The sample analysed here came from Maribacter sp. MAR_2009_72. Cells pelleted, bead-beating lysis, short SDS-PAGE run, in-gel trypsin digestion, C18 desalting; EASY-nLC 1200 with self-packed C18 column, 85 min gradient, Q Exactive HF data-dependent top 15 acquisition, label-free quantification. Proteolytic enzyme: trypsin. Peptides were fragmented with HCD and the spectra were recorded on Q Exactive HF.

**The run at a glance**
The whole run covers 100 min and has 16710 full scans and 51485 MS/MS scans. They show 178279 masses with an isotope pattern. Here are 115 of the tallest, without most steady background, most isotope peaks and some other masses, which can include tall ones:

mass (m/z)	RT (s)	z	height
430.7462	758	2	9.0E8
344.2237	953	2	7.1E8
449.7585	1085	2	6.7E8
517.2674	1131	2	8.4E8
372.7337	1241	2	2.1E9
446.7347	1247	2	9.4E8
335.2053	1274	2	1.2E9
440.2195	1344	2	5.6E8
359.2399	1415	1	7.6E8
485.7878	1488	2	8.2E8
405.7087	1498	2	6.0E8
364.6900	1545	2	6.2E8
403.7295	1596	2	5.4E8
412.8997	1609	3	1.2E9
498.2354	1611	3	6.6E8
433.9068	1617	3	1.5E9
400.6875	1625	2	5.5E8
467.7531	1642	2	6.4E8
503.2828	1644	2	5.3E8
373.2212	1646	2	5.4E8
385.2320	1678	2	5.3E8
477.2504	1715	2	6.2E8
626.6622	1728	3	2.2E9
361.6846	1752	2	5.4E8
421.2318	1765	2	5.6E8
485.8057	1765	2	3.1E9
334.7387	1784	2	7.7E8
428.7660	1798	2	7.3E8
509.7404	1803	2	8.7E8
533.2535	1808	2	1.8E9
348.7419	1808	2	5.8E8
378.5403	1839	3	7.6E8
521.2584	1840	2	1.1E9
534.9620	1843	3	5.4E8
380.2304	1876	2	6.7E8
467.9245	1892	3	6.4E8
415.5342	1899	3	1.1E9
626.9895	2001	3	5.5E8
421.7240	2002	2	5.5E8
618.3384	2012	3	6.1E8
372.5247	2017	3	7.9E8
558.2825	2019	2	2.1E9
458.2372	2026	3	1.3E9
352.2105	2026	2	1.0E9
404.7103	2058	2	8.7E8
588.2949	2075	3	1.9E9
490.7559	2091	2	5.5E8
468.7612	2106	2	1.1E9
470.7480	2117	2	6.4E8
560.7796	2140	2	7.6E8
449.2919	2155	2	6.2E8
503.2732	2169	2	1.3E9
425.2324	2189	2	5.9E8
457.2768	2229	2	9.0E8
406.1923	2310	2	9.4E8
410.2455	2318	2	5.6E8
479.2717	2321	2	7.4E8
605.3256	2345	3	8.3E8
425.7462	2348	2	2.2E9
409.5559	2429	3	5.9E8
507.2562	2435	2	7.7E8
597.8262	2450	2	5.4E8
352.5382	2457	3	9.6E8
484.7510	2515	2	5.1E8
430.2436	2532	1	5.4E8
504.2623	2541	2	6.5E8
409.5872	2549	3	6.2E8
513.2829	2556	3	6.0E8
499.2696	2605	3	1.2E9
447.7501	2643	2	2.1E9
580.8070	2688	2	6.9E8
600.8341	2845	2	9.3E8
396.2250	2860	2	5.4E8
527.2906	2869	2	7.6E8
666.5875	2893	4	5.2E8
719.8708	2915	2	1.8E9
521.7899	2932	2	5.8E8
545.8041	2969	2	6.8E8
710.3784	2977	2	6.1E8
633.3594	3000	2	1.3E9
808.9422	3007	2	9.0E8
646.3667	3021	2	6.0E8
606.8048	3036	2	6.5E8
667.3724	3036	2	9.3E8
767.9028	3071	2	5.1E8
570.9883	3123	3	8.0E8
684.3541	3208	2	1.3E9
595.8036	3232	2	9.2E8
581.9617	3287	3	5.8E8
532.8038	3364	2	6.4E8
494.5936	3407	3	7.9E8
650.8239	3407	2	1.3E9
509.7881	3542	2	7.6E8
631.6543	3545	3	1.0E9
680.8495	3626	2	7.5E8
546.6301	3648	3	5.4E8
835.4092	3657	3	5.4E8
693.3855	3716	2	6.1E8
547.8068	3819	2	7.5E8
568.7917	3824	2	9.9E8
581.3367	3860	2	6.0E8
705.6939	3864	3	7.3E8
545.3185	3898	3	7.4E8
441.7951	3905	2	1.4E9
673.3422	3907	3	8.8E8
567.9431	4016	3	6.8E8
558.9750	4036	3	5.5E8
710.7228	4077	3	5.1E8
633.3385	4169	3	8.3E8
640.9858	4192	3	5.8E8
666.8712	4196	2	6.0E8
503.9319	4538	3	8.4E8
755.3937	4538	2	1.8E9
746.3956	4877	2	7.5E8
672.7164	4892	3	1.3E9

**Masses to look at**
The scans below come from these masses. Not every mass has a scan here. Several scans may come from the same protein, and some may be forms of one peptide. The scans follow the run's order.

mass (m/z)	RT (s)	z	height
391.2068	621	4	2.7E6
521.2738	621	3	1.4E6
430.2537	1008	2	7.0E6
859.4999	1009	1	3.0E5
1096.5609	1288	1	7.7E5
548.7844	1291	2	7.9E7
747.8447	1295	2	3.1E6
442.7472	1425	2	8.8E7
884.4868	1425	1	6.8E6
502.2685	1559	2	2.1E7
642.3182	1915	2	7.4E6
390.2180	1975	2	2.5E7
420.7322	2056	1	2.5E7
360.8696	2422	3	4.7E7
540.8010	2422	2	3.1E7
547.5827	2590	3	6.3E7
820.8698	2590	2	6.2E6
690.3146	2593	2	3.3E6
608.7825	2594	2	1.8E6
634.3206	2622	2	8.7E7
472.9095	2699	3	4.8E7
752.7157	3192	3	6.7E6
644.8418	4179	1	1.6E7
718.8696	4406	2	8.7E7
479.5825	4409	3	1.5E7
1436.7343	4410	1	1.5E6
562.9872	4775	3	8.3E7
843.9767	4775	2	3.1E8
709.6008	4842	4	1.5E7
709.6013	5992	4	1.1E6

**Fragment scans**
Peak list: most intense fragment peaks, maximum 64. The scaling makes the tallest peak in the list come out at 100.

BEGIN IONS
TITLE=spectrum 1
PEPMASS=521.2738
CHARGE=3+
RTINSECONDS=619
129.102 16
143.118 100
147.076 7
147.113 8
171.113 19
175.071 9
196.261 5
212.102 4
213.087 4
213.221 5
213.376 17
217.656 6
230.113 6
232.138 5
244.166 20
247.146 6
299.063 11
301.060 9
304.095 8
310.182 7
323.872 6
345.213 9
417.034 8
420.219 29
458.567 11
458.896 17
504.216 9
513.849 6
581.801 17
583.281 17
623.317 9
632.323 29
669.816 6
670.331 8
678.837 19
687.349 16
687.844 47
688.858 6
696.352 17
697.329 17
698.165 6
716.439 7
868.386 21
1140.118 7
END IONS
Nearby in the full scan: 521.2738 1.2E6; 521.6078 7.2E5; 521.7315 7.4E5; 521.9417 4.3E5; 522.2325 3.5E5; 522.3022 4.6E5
Assignments: y1 (147.113), y2 (244.166), y3 (345.213), y10(2+) (581.801), y11(2+) (632.323), y12(2+) (696.352), b2 (171.113), y1-H2O (129.102), y11-H2O(2+) (623.317), y12-H2O(2+) (687.349), y12-NH3(2+) (687.844), a2 (143.118), QT-H2O internal (212.102), QT internal (230.113)
Best match: GIQTSTEEKKDTPK, 99%
Probable co-eluting peptide: SSGNNYSTGR [z=2] - b2 (175.071), y2 (232.138), y4 (420.219), y5 (583.281), y6 (697.329), y8 (868.386)

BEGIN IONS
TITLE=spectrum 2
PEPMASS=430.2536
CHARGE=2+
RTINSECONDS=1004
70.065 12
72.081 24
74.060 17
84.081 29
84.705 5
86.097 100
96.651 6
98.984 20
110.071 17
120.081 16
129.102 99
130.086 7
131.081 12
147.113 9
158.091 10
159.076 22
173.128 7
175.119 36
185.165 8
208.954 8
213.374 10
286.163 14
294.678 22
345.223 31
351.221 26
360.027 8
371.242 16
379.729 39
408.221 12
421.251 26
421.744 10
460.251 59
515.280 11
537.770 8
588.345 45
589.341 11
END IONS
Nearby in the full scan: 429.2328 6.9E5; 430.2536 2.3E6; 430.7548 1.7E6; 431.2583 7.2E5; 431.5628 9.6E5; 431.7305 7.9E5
Assignments: y1 (175.119), y3 (345.223), y4 (460.251), y5 (588.345), y5(2+) (294.678), y6(2+) (351.221), y7(2+) (379.729), b2 (159.076), b5 (515.280), y1-NH3 (158.091), y5-NH3(2+) (286.163), a1 (74.060), a2 (131.081), parent-H2O(2+) (421.251), Imm-V (72.081), Imm-K-NH3 (84.081), Imm-L/I (86.097)
Best match: TGLKDAVR, 95%

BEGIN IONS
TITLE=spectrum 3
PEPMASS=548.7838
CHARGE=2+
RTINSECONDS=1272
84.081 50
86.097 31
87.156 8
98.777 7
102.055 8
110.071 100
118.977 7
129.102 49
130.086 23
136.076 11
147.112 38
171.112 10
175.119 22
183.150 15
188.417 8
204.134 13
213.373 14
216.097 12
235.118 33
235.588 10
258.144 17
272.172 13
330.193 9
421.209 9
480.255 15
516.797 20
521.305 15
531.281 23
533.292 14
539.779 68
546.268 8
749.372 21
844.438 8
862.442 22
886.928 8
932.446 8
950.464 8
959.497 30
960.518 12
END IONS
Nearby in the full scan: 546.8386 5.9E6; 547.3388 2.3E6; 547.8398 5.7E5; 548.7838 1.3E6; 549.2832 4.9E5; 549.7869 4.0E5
Assignments: y1 (147.112), y5 (533.292), y7 (749.372), y8 (862.442), y9 (959.497), y9(2+) (480.255), b2 (235.118), b9 (950.464), y1-H2O (129.102), y1-NH3 (130.086), y2-H2O (258.144), y8-H2O (844.438), b3-H2O (330.193), b5-H2O (546.268), b9-H2O (932.446), parent-H2O(2+) (539.779), GL internal (171.112), Imm-K-NH3 (84.081), Imm-L/I (86.097), Imm-E (102.055), Imm-H (110.071)
Best match: HPLTDSGLEK, 99%

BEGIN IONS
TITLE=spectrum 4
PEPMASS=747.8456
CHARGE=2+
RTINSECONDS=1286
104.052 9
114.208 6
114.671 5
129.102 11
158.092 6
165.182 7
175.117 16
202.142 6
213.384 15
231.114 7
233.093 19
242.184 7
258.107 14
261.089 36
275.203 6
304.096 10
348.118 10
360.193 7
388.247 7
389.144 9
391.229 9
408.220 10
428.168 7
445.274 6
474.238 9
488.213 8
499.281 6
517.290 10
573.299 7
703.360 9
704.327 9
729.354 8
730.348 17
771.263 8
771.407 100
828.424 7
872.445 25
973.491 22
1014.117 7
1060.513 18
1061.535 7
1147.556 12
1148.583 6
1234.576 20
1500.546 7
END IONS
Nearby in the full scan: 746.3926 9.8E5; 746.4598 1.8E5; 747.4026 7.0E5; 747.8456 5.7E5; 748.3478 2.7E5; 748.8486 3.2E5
Assignments: y1 (175.117), y3 (360.193), y4 (474.238), y5 (573.299), y7 (771.407), y8 (872.445), y9 (973.491), y10 (1060.513), y11 (1147.556), y12 (1234.576), b2 (261.089), b3 (348.118), y1-NH3 (158.092), a2 (233.093), Imm-M (104.052)
Best match: MESSSTTPTVNANR, 99%

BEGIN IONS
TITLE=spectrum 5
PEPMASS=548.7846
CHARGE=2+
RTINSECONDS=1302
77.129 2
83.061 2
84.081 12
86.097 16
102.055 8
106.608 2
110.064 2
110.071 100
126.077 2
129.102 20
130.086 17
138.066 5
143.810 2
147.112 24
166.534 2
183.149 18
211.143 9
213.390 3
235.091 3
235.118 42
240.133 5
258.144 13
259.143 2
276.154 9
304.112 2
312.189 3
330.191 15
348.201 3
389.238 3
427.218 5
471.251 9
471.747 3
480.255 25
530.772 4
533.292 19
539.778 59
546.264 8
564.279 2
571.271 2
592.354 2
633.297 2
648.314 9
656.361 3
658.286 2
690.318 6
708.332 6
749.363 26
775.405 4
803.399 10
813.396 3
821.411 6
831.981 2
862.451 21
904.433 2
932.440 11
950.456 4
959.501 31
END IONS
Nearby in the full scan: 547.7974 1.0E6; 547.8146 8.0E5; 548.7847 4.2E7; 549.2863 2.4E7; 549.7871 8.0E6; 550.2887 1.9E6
Same precursor as scan 3. The peaks in common include that scan's b2, b9, y1, y5, y7, y8, y9 and y9(2+).
Assignments: y1 (147.112), y2 (276.154), y3 (389.238), y5 (533.292), y6 (648.314), y7 (749.363), y8 (862.451), y9 (959.501), y9(2+) (480.255), b2 (235.118), b3 (348.201), b5 (564.279), b7 (708.332), b8 (821.411), b9 (950.456), y1-H2O (129.102), y1-NH3 (130.086), y2-H2O (258.144), y9-H2O(2+) (471.251), y9-NH3(2+) (471.747), b3-H2O (330.191), b5-H2O (546.264), b6-H2O (633.297), b7-H2O (690.318), b8-H2O (803.399), b9-H2O (932.440), parent-H2O(2+) (539.778), PL-CO internal (183.149), PL internal (211.143), TDS internal (304.112), PLT internal (312.189), PLTD internal (427.218), PLTDSG internal (571.271), Imm-K-NH3 (84.081), Imm-L/I (86.097), Imm-E (102.055), Imm-H (110.071)
Best match: HPLTDSGLEK, 99%

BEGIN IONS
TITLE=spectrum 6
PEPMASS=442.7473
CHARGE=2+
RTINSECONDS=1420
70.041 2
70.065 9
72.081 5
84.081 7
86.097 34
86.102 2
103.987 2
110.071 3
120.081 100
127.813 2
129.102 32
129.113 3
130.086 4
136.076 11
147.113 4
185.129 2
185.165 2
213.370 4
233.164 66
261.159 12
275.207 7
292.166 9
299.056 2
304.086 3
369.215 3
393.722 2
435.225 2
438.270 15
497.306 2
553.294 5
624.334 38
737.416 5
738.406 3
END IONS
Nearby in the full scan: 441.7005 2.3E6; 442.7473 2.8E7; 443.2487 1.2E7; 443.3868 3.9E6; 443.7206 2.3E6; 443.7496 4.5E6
Assignments: y1 (147.113), y2 (275.207), y3 (438.270), y4 (553.294), y5 (624.334), y6 (737.416), y6(2+) (369.215), b2 (261.159), y1-H2O (129.102), y1-NH3 (130.086), a2 (233.164), LA internal (185.129), YK internal (292.166), Imm-K-NH3 (84.081), Imm-L/I (86.097), Imm-F (120.081), Imm-Y (136.076)
Best match: FLADYKK, 99%

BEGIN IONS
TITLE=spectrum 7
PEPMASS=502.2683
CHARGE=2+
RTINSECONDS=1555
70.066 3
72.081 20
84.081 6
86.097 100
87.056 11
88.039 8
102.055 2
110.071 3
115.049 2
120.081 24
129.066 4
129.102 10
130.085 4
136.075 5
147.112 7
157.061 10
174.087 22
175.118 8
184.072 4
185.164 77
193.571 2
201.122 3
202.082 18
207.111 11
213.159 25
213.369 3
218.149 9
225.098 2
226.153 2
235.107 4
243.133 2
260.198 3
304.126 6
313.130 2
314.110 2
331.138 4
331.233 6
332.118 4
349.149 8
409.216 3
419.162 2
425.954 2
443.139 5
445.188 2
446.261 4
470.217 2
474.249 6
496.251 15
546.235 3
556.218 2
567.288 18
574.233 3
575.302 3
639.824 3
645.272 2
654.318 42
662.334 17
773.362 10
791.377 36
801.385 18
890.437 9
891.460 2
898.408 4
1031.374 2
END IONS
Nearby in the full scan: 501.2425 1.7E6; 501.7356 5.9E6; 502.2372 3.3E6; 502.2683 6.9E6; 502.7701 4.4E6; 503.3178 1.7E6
Assignments: y1 (147.112), y2 (218.149), y3 (331.233), y4 (446.261), y5 (575.302), y6 (662.334), y7 (791.377), y8 (890.437), b2 (213.159), y1-H2O (129.102), y1-NH3 (130.085), y2-NH3 (201.122), y7-H2O (773.362), a2 (185.164), Imm-V (72.081), Imm-K-NH3 (84.081), Imm-L/I (86.097), Imm-D (88.039), Imm-E (102.055)
Best match: IVESEDLAK, 99%
Probable co-eluting peptide: NSFSASYAR [z=2] - y1 (175.118), b2 (202.082), b3 (349.149), y3 (409.216), y4 (496.251), y5 (567.288), y6 (654.318), y7 (801.385)

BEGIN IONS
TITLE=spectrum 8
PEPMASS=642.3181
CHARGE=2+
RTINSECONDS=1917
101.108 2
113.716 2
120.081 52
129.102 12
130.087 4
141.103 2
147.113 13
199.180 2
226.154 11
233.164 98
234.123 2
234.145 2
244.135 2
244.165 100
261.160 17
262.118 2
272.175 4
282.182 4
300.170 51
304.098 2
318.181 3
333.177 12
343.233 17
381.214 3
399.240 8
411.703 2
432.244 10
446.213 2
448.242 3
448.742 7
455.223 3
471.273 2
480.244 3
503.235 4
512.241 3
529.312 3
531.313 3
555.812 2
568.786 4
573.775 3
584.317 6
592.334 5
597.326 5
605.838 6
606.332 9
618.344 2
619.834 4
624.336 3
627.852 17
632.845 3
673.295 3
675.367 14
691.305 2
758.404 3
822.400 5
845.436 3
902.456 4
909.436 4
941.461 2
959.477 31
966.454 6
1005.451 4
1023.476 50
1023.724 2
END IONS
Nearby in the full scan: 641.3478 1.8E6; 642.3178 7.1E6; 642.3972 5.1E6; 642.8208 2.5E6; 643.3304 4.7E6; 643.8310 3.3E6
Assignments: y1 (147.113), y3 (333.177), y4 (432.244), y5 (531.313), y6 (618.344), y7 (675.367), y8 (822.400), y8(2+) (411.703), y9 (909.436), y9(2+) (455.223), y10 (966.454), y11 (1023.476), y11(2+) (512.241), y12(2+) (568.786), b2 (261.160), b3 (318.181), y1-H2O (129.102), y1-NH3 (130.087), y8-CH4SO (758.404), y9-CH4SO (845.436), y9-H2O(2+) (446.213), y10-CH4SO (902.456), y11-CH4SO (959.477), y11-CH4SO(2+) (480.244), y11-H2O(2+) (503.235), b3-H2O (300.170), a2 (233.164), Imm-K (101.108), Imm-F (120.081)
Best match: FIGGSM(+15.99)GSVVGEK, 99%

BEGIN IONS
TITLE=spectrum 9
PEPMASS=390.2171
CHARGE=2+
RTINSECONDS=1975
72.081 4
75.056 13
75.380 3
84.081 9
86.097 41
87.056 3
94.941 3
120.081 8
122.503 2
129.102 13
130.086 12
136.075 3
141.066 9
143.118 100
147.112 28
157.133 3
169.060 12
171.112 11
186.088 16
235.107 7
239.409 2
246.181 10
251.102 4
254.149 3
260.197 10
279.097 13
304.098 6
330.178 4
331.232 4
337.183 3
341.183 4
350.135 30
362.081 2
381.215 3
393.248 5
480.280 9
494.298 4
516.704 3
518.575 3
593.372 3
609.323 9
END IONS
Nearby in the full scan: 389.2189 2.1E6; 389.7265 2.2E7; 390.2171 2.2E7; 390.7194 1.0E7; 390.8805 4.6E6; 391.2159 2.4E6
Assignments: y1 (147.112), y2 (260.197), y3 (331.232), y4 (494.298), y5 (609.323), b2 (171.112), y1-H2O (129.102), y1-NH3 (130.086), a2 (143.118), parent-H2O(2+) (381.215), YA internal (235.107), DY-CO internal (251.102), DY internal (279.097), DYA internal (350.135), Imm-K-NH3 (84.081), Imm-L/I (86.097), Imm-Y (136.075)
Best match: GIDYAIK, 90%

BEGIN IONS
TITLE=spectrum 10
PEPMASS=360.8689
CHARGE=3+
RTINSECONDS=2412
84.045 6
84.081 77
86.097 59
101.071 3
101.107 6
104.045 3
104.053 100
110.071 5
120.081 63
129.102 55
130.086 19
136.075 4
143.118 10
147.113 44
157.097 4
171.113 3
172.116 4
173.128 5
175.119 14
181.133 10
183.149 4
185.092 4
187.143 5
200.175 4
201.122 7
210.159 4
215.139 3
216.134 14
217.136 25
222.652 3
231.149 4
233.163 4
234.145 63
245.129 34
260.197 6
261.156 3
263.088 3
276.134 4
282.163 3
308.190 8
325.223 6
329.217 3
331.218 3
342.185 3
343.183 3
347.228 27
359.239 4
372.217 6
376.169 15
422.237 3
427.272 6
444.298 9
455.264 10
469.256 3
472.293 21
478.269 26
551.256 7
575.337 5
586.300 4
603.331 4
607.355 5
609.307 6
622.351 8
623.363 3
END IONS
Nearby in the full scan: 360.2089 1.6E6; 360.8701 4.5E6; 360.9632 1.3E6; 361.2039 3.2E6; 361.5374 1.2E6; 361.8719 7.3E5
Assignments: y1 (147.113), y2 (234.145), y3 (347.228), y4 (478.269), y5 (609.307), b3 (325.223), b4 (472.293), b5 (603.331), y1-H2O (129.102), y1-NH3 (130.086), y2-H2O (216.134), y3-H2O (329.217), b2-H2O (210.159), b4-NH3 (455.264), b5-NH3 (586.300), a1 (101.107), a2 (200.175), a4 (444.298), a5 (575.337), IS-CO internal (173.128), IS internal (201.122), PF internal (245.129), MM internal (263.088), PFM internal (376.169), Imm-K-NH3 (84.081), Imm-L/I (86.097), Imm-M (104.053), Imm-F (120.081)
Best match: KVPFMMISK, 99%

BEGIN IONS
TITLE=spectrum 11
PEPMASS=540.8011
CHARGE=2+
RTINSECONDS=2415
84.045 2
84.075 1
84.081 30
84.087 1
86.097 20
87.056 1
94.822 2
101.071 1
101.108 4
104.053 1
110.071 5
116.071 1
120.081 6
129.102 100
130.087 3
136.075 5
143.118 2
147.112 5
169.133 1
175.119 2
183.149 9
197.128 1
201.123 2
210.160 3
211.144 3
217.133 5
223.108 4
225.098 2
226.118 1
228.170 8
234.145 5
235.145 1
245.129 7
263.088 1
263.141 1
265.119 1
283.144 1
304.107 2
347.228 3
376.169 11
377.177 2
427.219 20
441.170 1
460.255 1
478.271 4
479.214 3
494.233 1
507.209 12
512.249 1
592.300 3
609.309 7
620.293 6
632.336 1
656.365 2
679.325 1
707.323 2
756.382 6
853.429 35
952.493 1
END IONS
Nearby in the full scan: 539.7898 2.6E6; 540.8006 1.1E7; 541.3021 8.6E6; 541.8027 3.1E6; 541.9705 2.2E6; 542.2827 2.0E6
Same neutral mass as scan 10, in a different charge state and at about the same time. The peaks in common include that scan's y1, y2, y3, y4 and y5.
Assignments: y1 (147.112), y2 (234.145), y3 (347.228), y4 (478.271), y5 (609.309), y6 (756.382), y7 (853.429), y7(2+) (427.219), y8 (952.493), b2 (228.170), y1-H2O (129.102), y1-NH3 (130.087), y4-H2O (460.255), b2-H2O (210.160), b2-NH3 (211.144), a1 (101.108), PFM internal (376.169), PFMM internal (507.209), PFMMI internal (620.293), PFMMIS internal (707.323), Imm-K-NH3 (84.081), Imm-L/I (86.097), Imm-M (104.053), Imm-F (120.081)
Best match: KVPFMMISK, 99%

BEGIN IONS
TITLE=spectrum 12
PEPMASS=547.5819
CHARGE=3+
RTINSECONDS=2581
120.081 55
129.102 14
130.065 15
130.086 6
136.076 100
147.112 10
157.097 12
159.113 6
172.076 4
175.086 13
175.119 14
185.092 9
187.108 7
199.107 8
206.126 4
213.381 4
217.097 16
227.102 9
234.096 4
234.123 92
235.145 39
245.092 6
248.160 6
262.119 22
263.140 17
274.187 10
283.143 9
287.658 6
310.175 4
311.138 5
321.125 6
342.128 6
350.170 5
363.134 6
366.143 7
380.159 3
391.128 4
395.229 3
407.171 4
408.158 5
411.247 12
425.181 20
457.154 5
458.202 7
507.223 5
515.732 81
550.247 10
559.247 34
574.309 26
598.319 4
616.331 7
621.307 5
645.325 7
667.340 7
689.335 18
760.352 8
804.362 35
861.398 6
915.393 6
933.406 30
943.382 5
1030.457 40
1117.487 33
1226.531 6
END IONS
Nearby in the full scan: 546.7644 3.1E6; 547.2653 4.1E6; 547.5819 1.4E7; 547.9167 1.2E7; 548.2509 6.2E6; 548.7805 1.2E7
Assignments: y1 (175.119), y2 (274.187), y3 (411.247), y3(2+) (206.126), y4 (574.309), y4(2+) (287.658), y5 (689.335), y6 (804.362), y7 (933.406), y8 (1030.457), y8(2+) (515.732), y9 (1117.487), y9(2+) (559.247), b2 (262.119), b3 (425.181), y7-H2O (915.393), y7-H2O(2+) (458.202), y9-H2O(2+) (550.247), b2-NH3 (245.092), b3-H2O (407.171), b3-NH3 (408.158), b4-NH3 (507.223), a2 (234.123), SP-CO internal (157.097), VS-CO internal (159.113), SP internal (185.092), VS internal (187.108), PE-CO internal (199.107), PE internal (227.102), YV-CO internal (235.145), YV internal (263.140), FY-CO internal (283.143), FY internal (311.138), PED internal (342.128), YVS internal (350.170), PEDD internal (457.154), Imm-F (120.081), Imm-Y (136.076)
Best match: NFYVSPEDDYHVR, 99%

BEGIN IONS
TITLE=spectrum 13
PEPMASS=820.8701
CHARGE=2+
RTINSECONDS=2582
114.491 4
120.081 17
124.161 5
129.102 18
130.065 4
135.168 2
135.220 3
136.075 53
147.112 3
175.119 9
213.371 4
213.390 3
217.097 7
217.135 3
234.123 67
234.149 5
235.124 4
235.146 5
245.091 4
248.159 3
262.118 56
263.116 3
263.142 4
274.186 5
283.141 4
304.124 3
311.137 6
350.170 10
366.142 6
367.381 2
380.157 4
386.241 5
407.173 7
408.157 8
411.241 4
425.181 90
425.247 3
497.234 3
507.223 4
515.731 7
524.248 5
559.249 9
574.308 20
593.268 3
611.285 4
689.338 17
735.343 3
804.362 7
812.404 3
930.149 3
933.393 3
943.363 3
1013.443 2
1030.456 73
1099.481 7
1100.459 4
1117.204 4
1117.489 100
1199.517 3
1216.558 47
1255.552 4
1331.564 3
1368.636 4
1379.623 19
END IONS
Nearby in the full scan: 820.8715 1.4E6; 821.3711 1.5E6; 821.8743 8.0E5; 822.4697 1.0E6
Same neutral mass as scan 12, in a different charge state and at about the same time. The peaks in common include scan 12's y3, y4, y5, y6, y8, y8(2+), y9 and y9(2+).
Assignments: y1 (175.119), y2 (274.186), y3 (411.241), y4 (574.308), y5 (689.338), y6 (804.362), y8 (1030.456), y8(2+) (515.731), y9 (1117.489), y9(2+) (559.249), y10 (1216.558), y11 (1379.623), b2 (262.118), b3 (425.181), b4 (524.248), b5 (611.285), y9-H2O (1099.481), y9-NH3 (1100.459), b2-NH3 (245.091), b3-H2O (407.173), b3-NH3 (408.157), b4-NH3 (507.223), b5-H2O (593.268), a2 (234.123), FY-CO internal (283.141), FY internal (311.137), YVS internal (350.170), Imm-F (120.081), Imm-Y (136.075), a2+i (235.124)
Best match: NFYVSPEDDYHVR, 99%

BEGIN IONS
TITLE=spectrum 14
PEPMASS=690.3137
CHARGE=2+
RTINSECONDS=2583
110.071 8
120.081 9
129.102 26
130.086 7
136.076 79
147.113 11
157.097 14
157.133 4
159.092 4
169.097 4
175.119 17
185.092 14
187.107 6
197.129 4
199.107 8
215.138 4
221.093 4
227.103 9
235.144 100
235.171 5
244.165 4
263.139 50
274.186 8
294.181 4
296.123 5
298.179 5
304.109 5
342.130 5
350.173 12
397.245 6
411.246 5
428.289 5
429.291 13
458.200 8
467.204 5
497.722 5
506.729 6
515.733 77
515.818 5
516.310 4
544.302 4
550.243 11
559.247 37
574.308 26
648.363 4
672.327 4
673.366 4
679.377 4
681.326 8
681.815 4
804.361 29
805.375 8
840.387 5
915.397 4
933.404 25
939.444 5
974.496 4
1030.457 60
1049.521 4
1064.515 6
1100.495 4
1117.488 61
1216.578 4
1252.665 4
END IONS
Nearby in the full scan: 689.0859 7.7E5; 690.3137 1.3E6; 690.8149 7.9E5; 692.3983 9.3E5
Compared with scan 12, this peptide measures about 261.11 Da lighter. Recurring here: that scan's y3, y4, y6, y7, y8, y8(2+), y9 and y9(2+).
Assignments: y1 (175.119), y2 (274.186), y3 (411.246), y4 (574.308), y6 (804.361), y7 (933.404), y7(2+) (467.204), y8 (1030.457), y8(2+) (515.733), y9 (1117.488), y9(2+) (559.247), b2 (263.139), b3 (350.173), y7-H2O (915.397), y7-H2O(2+) (458.200), y8-H2O(2+) (506.729), y9-H2O(2+) (550.243), a2 (235.144), SP-CO internal (157.097), VS-H2O internal (169.097), SP internal (185.092), VS internal (187.107), PE-CO internal (199.107), PE internal (227.103), PED internal (342.130), Imm-H (110.071), Imm-Y (136.076)
Best match: YVSPEDDYHVR, 99%

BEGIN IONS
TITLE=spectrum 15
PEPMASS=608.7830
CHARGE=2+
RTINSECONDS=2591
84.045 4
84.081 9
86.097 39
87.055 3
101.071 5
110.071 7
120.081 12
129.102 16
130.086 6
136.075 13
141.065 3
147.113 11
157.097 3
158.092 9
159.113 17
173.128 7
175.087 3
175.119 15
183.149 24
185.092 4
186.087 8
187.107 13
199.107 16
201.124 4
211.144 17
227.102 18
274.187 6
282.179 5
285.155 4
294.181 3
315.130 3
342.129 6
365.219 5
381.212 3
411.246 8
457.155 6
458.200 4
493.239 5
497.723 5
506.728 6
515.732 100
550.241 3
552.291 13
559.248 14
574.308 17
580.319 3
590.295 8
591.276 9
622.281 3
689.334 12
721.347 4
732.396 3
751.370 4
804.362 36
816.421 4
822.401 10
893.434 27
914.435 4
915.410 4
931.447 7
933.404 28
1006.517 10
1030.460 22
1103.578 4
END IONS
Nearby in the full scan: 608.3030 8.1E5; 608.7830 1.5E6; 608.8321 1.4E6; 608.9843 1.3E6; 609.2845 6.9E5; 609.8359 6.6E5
Against scan 14, the neutral mass is about 163.06 Da lighter. The two peak together, so the shorter may have broken off the longer in the ion source. Shared peaks include scan 14's y2, y3, y4, y6, y7, y8, y8(2+) and y9(2+). Shifted by that mass: scan 14's b3 to 187.107 (b2 here).
Assignments: y1 (175.119), y2 (274.187), y3 (411.246), y4 (574.308), y5 (689.334), y6 (804.362), y7 (933.404), y8 (1030.460), y8(2+) (515.732), y9(2+) (559.248), b2 (187.107), y1-NH3 (158.092), y7-H2O(2+) (458.200), y8-H2O(2+) (506.728), y9-H2O(2+) (550.241), a2 (159.113), SP-CO internal (157.097), SP internal (185.092), PE-CO internal (199.107), PE internal (227.102), PED internal (342.129), PEDD internal (457.155), Imm-E-H2O (84.045), Imm-H (110.071), Imm-Y (136.075)
Best match: VSPEDDYHVR, 99%

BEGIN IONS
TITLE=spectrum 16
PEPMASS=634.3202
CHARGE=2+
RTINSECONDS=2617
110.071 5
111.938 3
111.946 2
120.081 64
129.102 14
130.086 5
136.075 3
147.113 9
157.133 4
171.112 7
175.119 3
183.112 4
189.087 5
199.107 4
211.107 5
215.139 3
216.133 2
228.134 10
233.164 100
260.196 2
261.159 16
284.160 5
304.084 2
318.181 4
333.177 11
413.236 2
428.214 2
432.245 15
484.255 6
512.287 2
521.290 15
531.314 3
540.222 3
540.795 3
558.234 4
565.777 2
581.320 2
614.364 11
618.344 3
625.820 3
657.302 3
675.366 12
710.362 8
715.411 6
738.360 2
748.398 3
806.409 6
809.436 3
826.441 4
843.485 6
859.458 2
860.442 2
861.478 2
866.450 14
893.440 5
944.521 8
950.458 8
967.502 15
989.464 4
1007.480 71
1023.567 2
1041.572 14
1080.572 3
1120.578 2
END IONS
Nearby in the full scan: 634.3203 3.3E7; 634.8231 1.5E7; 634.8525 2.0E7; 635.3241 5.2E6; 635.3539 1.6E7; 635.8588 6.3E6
Against scan 8, this peptide measures about 16.00 Da lighter. Recurring here: scan 8's b2, b3, y1, y3, y4, y5, y6 and y7. Shifted by that mass: scan 8's y8 to 806.409, y9 to 893.440, y10 to 950.458, y11 to 1007.480.
Assignments: y1 (147.113), y3 (333.177), y4 (432.245), y5 (531.314), y6 (618.344), y7 (675.366), y8 (806.409), y9 (893.440), y10 (950.458), y11 (1007.480), y12 (1120.578), b2 (261.159), b3 (318.181), y1-H2O (129.102), y1-NH3 (130.086), y11-H2O (989.464), a2 (233.164), IG internal (171.112), Imm-F (120.081)
Best match: FIGGSMGSVVGEK, 99%
Probable co-eluting peptide: INPTQTPAWIK [z=2] - b2 (228.134), y2 (260.196), y5 (614.364), y6 (715.411), y8 (944.521), y9 (1041.572)

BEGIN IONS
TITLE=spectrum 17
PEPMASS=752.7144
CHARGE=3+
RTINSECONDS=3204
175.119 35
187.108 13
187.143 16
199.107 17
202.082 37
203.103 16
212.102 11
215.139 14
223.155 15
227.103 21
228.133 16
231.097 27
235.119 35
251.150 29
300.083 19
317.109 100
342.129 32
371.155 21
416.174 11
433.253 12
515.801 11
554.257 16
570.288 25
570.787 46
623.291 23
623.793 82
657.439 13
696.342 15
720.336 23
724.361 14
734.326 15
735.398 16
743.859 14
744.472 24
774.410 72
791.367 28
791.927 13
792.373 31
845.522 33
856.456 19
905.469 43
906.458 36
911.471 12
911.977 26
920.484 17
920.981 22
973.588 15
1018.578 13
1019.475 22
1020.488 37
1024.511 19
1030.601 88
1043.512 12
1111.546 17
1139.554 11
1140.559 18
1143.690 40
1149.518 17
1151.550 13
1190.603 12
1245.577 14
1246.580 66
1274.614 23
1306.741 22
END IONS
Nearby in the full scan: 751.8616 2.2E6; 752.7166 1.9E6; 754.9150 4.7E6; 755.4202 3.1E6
Assignments: y1 (175.119), y6 (657.439), y7 (744.472), y8 (845.522), y9 (973.588), y10 (1030.601), y10(2+) (515.801), y11 (1143.690), y12 (1306.741), y14(2+) (791.927), y15(2+) (856.456), y16(2+) (920.484), b2 (202.082), b3 (317.109), b4 (416.174), y16-H2O(2+) (911.471), y16-NH3(2+) (911.977), b3-NH3 (300.083), y16(2+)+i (920.981)
Best match: SNDVQEEFYLGQTSGAIIKR selected as M+1, 98%

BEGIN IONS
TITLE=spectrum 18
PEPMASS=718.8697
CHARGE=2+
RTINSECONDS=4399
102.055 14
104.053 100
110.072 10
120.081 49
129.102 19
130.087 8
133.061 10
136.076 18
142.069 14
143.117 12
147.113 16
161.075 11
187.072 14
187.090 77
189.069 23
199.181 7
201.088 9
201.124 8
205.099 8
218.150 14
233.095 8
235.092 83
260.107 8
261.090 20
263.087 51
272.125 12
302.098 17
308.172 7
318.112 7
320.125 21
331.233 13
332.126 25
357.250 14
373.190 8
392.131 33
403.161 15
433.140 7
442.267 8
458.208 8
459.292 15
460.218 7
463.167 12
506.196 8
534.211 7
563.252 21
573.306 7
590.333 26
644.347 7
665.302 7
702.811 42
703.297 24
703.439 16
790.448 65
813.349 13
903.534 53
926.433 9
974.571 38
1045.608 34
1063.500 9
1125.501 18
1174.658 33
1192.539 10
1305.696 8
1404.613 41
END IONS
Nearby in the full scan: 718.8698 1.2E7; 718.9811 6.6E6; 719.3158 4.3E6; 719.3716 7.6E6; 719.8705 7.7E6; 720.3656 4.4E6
Assignments: y1 (147.113), y2 (218.150), y3 (331.233), y4 (459.292), y5 (590.333), y7 (790.448), y8 (903.534), y9 (974.571), y10 (1045.608), y11 (1174.658), y12 (1305.696), b2 (263.087), b3 (392.131), b4 (463.167), b5 (534.211), y1-H2O (129.102), y1-NH3 (130.087), y2-NH3 (201.124), y4-NH3 (442.267), y5-NH3 (573.306), y12-H2O(2+) (644.347), a2 (235.092), EA internal (201.088), ME-CO internal (233.095), MQ internal (260.107), ME internal (261.090), EAA internal (272.125), MEA internal (332.126), LMQ internal (373.190), Imm-E (102.055), Imm-M (104.053)
Best match: MMEAALSLMQLAK, 99%

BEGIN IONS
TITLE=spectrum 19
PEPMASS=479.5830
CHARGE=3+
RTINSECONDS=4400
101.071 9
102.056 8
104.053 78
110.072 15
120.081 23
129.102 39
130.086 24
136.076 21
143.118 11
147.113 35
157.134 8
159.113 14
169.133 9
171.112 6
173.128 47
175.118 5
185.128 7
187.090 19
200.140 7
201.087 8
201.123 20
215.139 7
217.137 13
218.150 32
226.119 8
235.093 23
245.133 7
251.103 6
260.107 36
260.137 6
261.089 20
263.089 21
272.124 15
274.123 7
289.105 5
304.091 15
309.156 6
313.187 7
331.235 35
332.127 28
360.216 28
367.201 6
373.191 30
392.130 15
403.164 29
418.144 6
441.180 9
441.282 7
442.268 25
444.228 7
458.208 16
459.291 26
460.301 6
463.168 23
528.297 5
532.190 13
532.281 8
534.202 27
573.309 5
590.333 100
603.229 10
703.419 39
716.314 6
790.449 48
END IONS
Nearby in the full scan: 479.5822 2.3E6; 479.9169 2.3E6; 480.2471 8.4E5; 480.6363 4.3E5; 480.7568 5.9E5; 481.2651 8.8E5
The same neutral mass as scan 18, in a different charge state and at about the same time. Recurring here: that scan's b4, b5, y1, y2, y3, y4, y5 and y7.
Assignments: y1 (147.113), y2 (218.150), y3 (331.235), y4 (459.291), y5 (590.333), y6 (703.419), y7 (790.449), b2 (263.089), b3 (392.130), b4 (463.168), b5 (534.202), y1-H2O (129.102), y1-NH3 (130.086), y2-H2O (200.140), y2-NH3 (201.123), y4-H2O (441.282), y4-NH3 (442.268), y5-NH3 (573.309), b7-H2O (716.314), a2 (235.093), AL-CO internal (157.134), AL internal (185.128), EA internal (201.087), LM-CO internal (217.137), LM internal (245.133), MQ internal (260.107), ME internal (261.089), EAA internal (272.124), QLA internal (313.187), MEA internal (332.127), LMQ internal (373.191), MEAA internal (403.164), MQLA internal (444.228), Imm-Q (101.071), Imm-E (102.056), Imm-M (104.053)
Best match: MMEAALSLMQLAK, 99%

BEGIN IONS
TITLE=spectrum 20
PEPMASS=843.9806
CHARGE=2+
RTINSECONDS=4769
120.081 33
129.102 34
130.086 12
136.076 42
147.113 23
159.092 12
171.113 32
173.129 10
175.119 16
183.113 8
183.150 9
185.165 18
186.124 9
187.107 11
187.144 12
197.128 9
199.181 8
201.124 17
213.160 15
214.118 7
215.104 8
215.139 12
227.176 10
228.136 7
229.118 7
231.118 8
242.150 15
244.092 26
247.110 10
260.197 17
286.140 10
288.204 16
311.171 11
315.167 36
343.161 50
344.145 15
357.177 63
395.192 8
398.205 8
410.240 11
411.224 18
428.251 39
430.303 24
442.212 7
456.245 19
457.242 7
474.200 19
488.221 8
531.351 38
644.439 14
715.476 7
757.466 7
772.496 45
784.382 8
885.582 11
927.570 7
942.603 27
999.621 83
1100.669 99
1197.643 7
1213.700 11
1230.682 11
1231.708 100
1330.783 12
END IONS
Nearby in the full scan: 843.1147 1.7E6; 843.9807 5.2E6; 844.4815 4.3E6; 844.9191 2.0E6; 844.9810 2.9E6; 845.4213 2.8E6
Assignments: y1 (147.113), y2 (260.197), y4 (430.303), y5 (531.351), y6 (644.439), y7 (715.476), y8 (772.496), y9 (885.582), y10 (942.603), y11 (999.621), y12 (1100.669), y13 (1231.708), y14 (1330.783), b2 (171.113), b3 (242.150), b4 (357.177), b5 (456.245), y1-H2O (129.102), y1-NH3 (130.086), y13-H2O (1213.700), a5 (428.251), DV-CO internal (187.107), IT-CO internal (187.144), IT-H2O internal (197.128), LL-CO internal (199.181), DV internal (215.104), IT internal (215.139), LL internal (227.176), GGL internal (228.136), VM internal (231.118), GAD internal (244.092), ADV internal (286.140), GADV internal (343.161)
Best match: IGADVMTGGLGAITGLLK, 99%

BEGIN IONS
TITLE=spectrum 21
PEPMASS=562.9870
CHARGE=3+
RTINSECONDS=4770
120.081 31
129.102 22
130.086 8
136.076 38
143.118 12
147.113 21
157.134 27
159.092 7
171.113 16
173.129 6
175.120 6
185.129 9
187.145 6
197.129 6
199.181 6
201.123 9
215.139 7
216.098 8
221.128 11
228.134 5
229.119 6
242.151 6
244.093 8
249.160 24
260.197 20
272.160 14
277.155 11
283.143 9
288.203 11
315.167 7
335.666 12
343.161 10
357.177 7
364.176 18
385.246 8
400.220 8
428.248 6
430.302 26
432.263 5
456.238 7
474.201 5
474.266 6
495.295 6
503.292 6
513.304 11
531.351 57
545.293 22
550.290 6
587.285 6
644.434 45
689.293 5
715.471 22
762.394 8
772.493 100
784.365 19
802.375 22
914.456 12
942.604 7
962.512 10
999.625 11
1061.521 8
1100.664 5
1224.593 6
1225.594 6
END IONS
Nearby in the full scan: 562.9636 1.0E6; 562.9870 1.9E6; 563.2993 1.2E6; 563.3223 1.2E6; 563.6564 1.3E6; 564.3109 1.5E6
The same neutral mass as scan 20, in a different charge state and at about the same time. The peaks in common include scan 20's y4, y5, y6, y7, y8, y10, y11 and y12.
Assignments: y1 (147.113), y2 (260.197), y3(2+) (187.145), y4 (430.302), y5 (531.351), y6 (644.434), y7 (715.471), y8 (772.493), y10 (942.604), y11 (999.625), y12 (1100.664), b2 (171.113), b3 (242.151), b4 (357.177), b6 (587.285), b9 (802.375), y1-H2O (129.102), y1-NH3 (130.086), b9-H2O (784.365), a2 (143.118), AI-CO internal (157.134), AI internal (185.129), IT-H2O internal (197.129), IT internal (215.139), TGG internal (216.098), GGL internal (228.134), GAD internal (244.093), ITG internal (272.160), GADV internal (343.161), ITGL internal (385.246)
Best match: IGADVMTGGLGAITGLLK, 99%

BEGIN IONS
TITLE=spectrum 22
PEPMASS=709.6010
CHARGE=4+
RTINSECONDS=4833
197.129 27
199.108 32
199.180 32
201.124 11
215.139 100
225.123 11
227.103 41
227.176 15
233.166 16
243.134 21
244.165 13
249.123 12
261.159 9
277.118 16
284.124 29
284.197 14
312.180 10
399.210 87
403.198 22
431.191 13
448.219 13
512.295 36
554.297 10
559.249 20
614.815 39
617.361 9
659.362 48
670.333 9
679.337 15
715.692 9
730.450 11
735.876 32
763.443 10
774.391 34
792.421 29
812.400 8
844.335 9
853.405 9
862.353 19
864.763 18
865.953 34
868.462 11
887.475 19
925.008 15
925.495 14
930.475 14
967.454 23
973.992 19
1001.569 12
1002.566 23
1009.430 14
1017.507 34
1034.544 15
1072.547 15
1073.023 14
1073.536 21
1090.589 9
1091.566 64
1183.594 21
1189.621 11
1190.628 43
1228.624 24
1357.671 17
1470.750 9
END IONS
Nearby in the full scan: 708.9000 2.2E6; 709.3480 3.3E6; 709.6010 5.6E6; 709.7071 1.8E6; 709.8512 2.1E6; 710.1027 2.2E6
Assignments: y2 (312.180), y3 (399.210), y4 (512.295), y5 (659.362), y6 (774.391), y7 (887.475), y8 (1034.544), y9 (1091.566), y10 (1228.624), y10(2+) (614.815), y11 (1357.671), y11(2+) (679.337), y12 (1470.750), y12(2+) (735.876), y13(2+) (792.421), y14(2+) (865.953), y15(2+) (930.475), y16(2+) (973.992), y17(2+) (1017.507), y22(3+) (864.763), b2 (243.134), y11-H2O(2+) (670.333), y18-NH3(2+) (1073.023), b2-H2O (225.123), a2 (215.139), PE-CO internal (199.108), LL-CO internal (199.180), IS internal (201.124), PE internal (227.103), LL internal (227.176), FL-CO internal (233.166), EF-CO internal (249.123), FL internal (261.159), EF internal (277.118), PEG internal (284.124), PEGF internal (431.191), PEGFQ internal (559.249)
Best match: ELPEGFQSSEFLLEHGFLDFISHR selected as M+1, 98%

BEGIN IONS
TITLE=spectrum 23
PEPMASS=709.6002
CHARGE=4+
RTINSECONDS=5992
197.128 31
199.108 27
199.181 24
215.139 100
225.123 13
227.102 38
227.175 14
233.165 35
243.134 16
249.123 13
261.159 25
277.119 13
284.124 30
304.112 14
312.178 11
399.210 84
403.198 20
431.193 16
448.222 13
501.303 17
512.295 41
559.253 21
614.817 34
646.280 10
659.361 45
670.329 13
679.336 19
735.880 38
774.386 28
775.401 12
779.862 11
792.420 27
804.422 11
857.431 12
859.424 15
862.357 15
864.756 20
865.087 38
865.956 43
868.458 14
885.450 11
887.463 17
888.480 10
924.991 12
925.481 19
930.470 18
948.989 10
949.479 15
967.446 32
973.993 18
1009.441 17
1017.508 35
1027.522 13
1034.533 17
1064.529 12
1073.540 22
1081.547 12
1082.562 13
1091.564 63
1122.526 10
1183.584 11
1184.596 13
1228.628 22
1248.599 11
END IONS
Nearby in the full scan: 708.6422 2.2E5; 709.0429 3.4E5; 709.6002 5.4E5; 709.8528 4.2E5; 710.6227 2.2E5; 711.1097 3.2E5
Assignments: y2 (312.178), y3 (399.210), y4 (512.295), y5 (659.361), y6 (774.386), y8 (1034.533), y9 (1091.564), y10 (1228.628), y10(2+) (614.817), y11(2+) (679.336), y12(2+) (735.880), y13(2+) (792.420), y14(2+) (865.956), y15(2+) (930.470), y16(2+) (973.993), y17(2+) (1017.508), y18(2+) (1081.547), y20(2+) (1183.584), y22(3+) (864.756), b2 (243.134), y11-H2O(2+) (670.329), b2-H2O (225.123), a2 (215.139), PE-CO internal (199.108), LL-CO internal (199.181), PE internal (227.102), LL internal (227.175), FL-CO internal (233.165), EF-CO internal (249.123), FL internal (261.159), EF internal (277.119), PEG internal (284.124), SSE internal (304.112), PEGF internal (431.193), PEGFQ internal (559.253), PEGFQS internal (646.280), y22(3+)+i (865.087)
Best match: ELPEGFQSSEFLLEHGFLDFISHR selected as M+1, 98%

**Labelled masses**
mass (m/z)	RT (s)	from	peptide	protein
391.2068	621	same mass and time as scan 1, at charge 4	GIQTSTEEKKDTPK	accD
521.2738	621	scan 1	GIQTSTEEKKDTPK	accD
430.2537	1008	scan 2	TGLKDAVR	accD
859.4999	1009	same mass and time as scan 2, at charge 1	TGLKDAVR	accD
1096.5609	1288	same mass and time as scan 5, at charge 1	HPLTDSGLEK	tal
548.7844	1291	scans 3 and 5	HPLTDSGLEK	tal
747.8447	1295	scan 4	MESSSTTPTVNANR	-
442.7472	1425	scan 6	FLADYKK	tal
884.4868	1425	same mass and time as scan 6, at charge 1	FLADYKK	tal
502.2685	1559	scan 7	IVESEDLAK	accD
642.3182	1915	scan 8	FIGGSM(+15.99)GSVVGEK	accD
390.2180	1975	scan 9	GIDYAIK	a variant or close relative of accD
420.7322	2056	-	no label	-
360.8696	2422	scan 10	KVPFMMISK	a variant or close relative of accD
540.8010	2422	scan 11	KVPFMMISK	a variant or close relative of accD
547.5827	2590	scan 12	NFYVSPEDDYHVR	accD
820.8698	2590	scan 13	NFYVSPEDDYHVR	accD
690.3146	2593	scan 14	YVSPEDDYHVR	accD
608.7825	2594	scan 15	VSPEDDYHVR	accD
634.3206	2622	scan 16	FIGGSMGSVVGEK	accD
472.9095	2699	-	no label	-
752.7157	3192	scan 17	SNDVQEEFYLGQTSGAIIKR selected as M+1	-
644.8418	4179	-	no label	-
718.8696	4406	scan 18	MMEAALSLMQLAK	accD
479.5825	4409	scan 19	MMEAALSLMQLAK	accD
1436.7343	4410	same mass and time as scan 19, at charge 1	MMEAALSLMQLAK	accD
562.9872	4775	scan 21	IGADVMTGGLGAITGLLK	tal
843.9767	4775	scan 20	IGADVMTGGLGAITGLLK	tal
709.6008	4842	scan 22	ELPEGFQSSEFLLEHGFLDFISHR selected as M+1	accD
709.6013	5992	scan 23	ELPEGFQSSEFLLEHGFLDFISHR selected as M+1	accD

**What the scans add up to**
- Scans 1, 2, 7, 8, 9, 10, 11, 12, 13, 14, 15, 16, 18, 19, 22 and 23: 11 peptides of Acetyl-coenzyme A carboxylase carboxyl transferase subunit beta (accD, A0ABU7IXB0, Maribacter cobaltidurans) or of its close relatives.
- Scans 3, 5, 6, 20 and 21: 3 peptides of Probable transaldolase (tal, A0A1H4TWE6, Maribacter dokdonensis). These scans cover residues 181-215 of its 217 residues.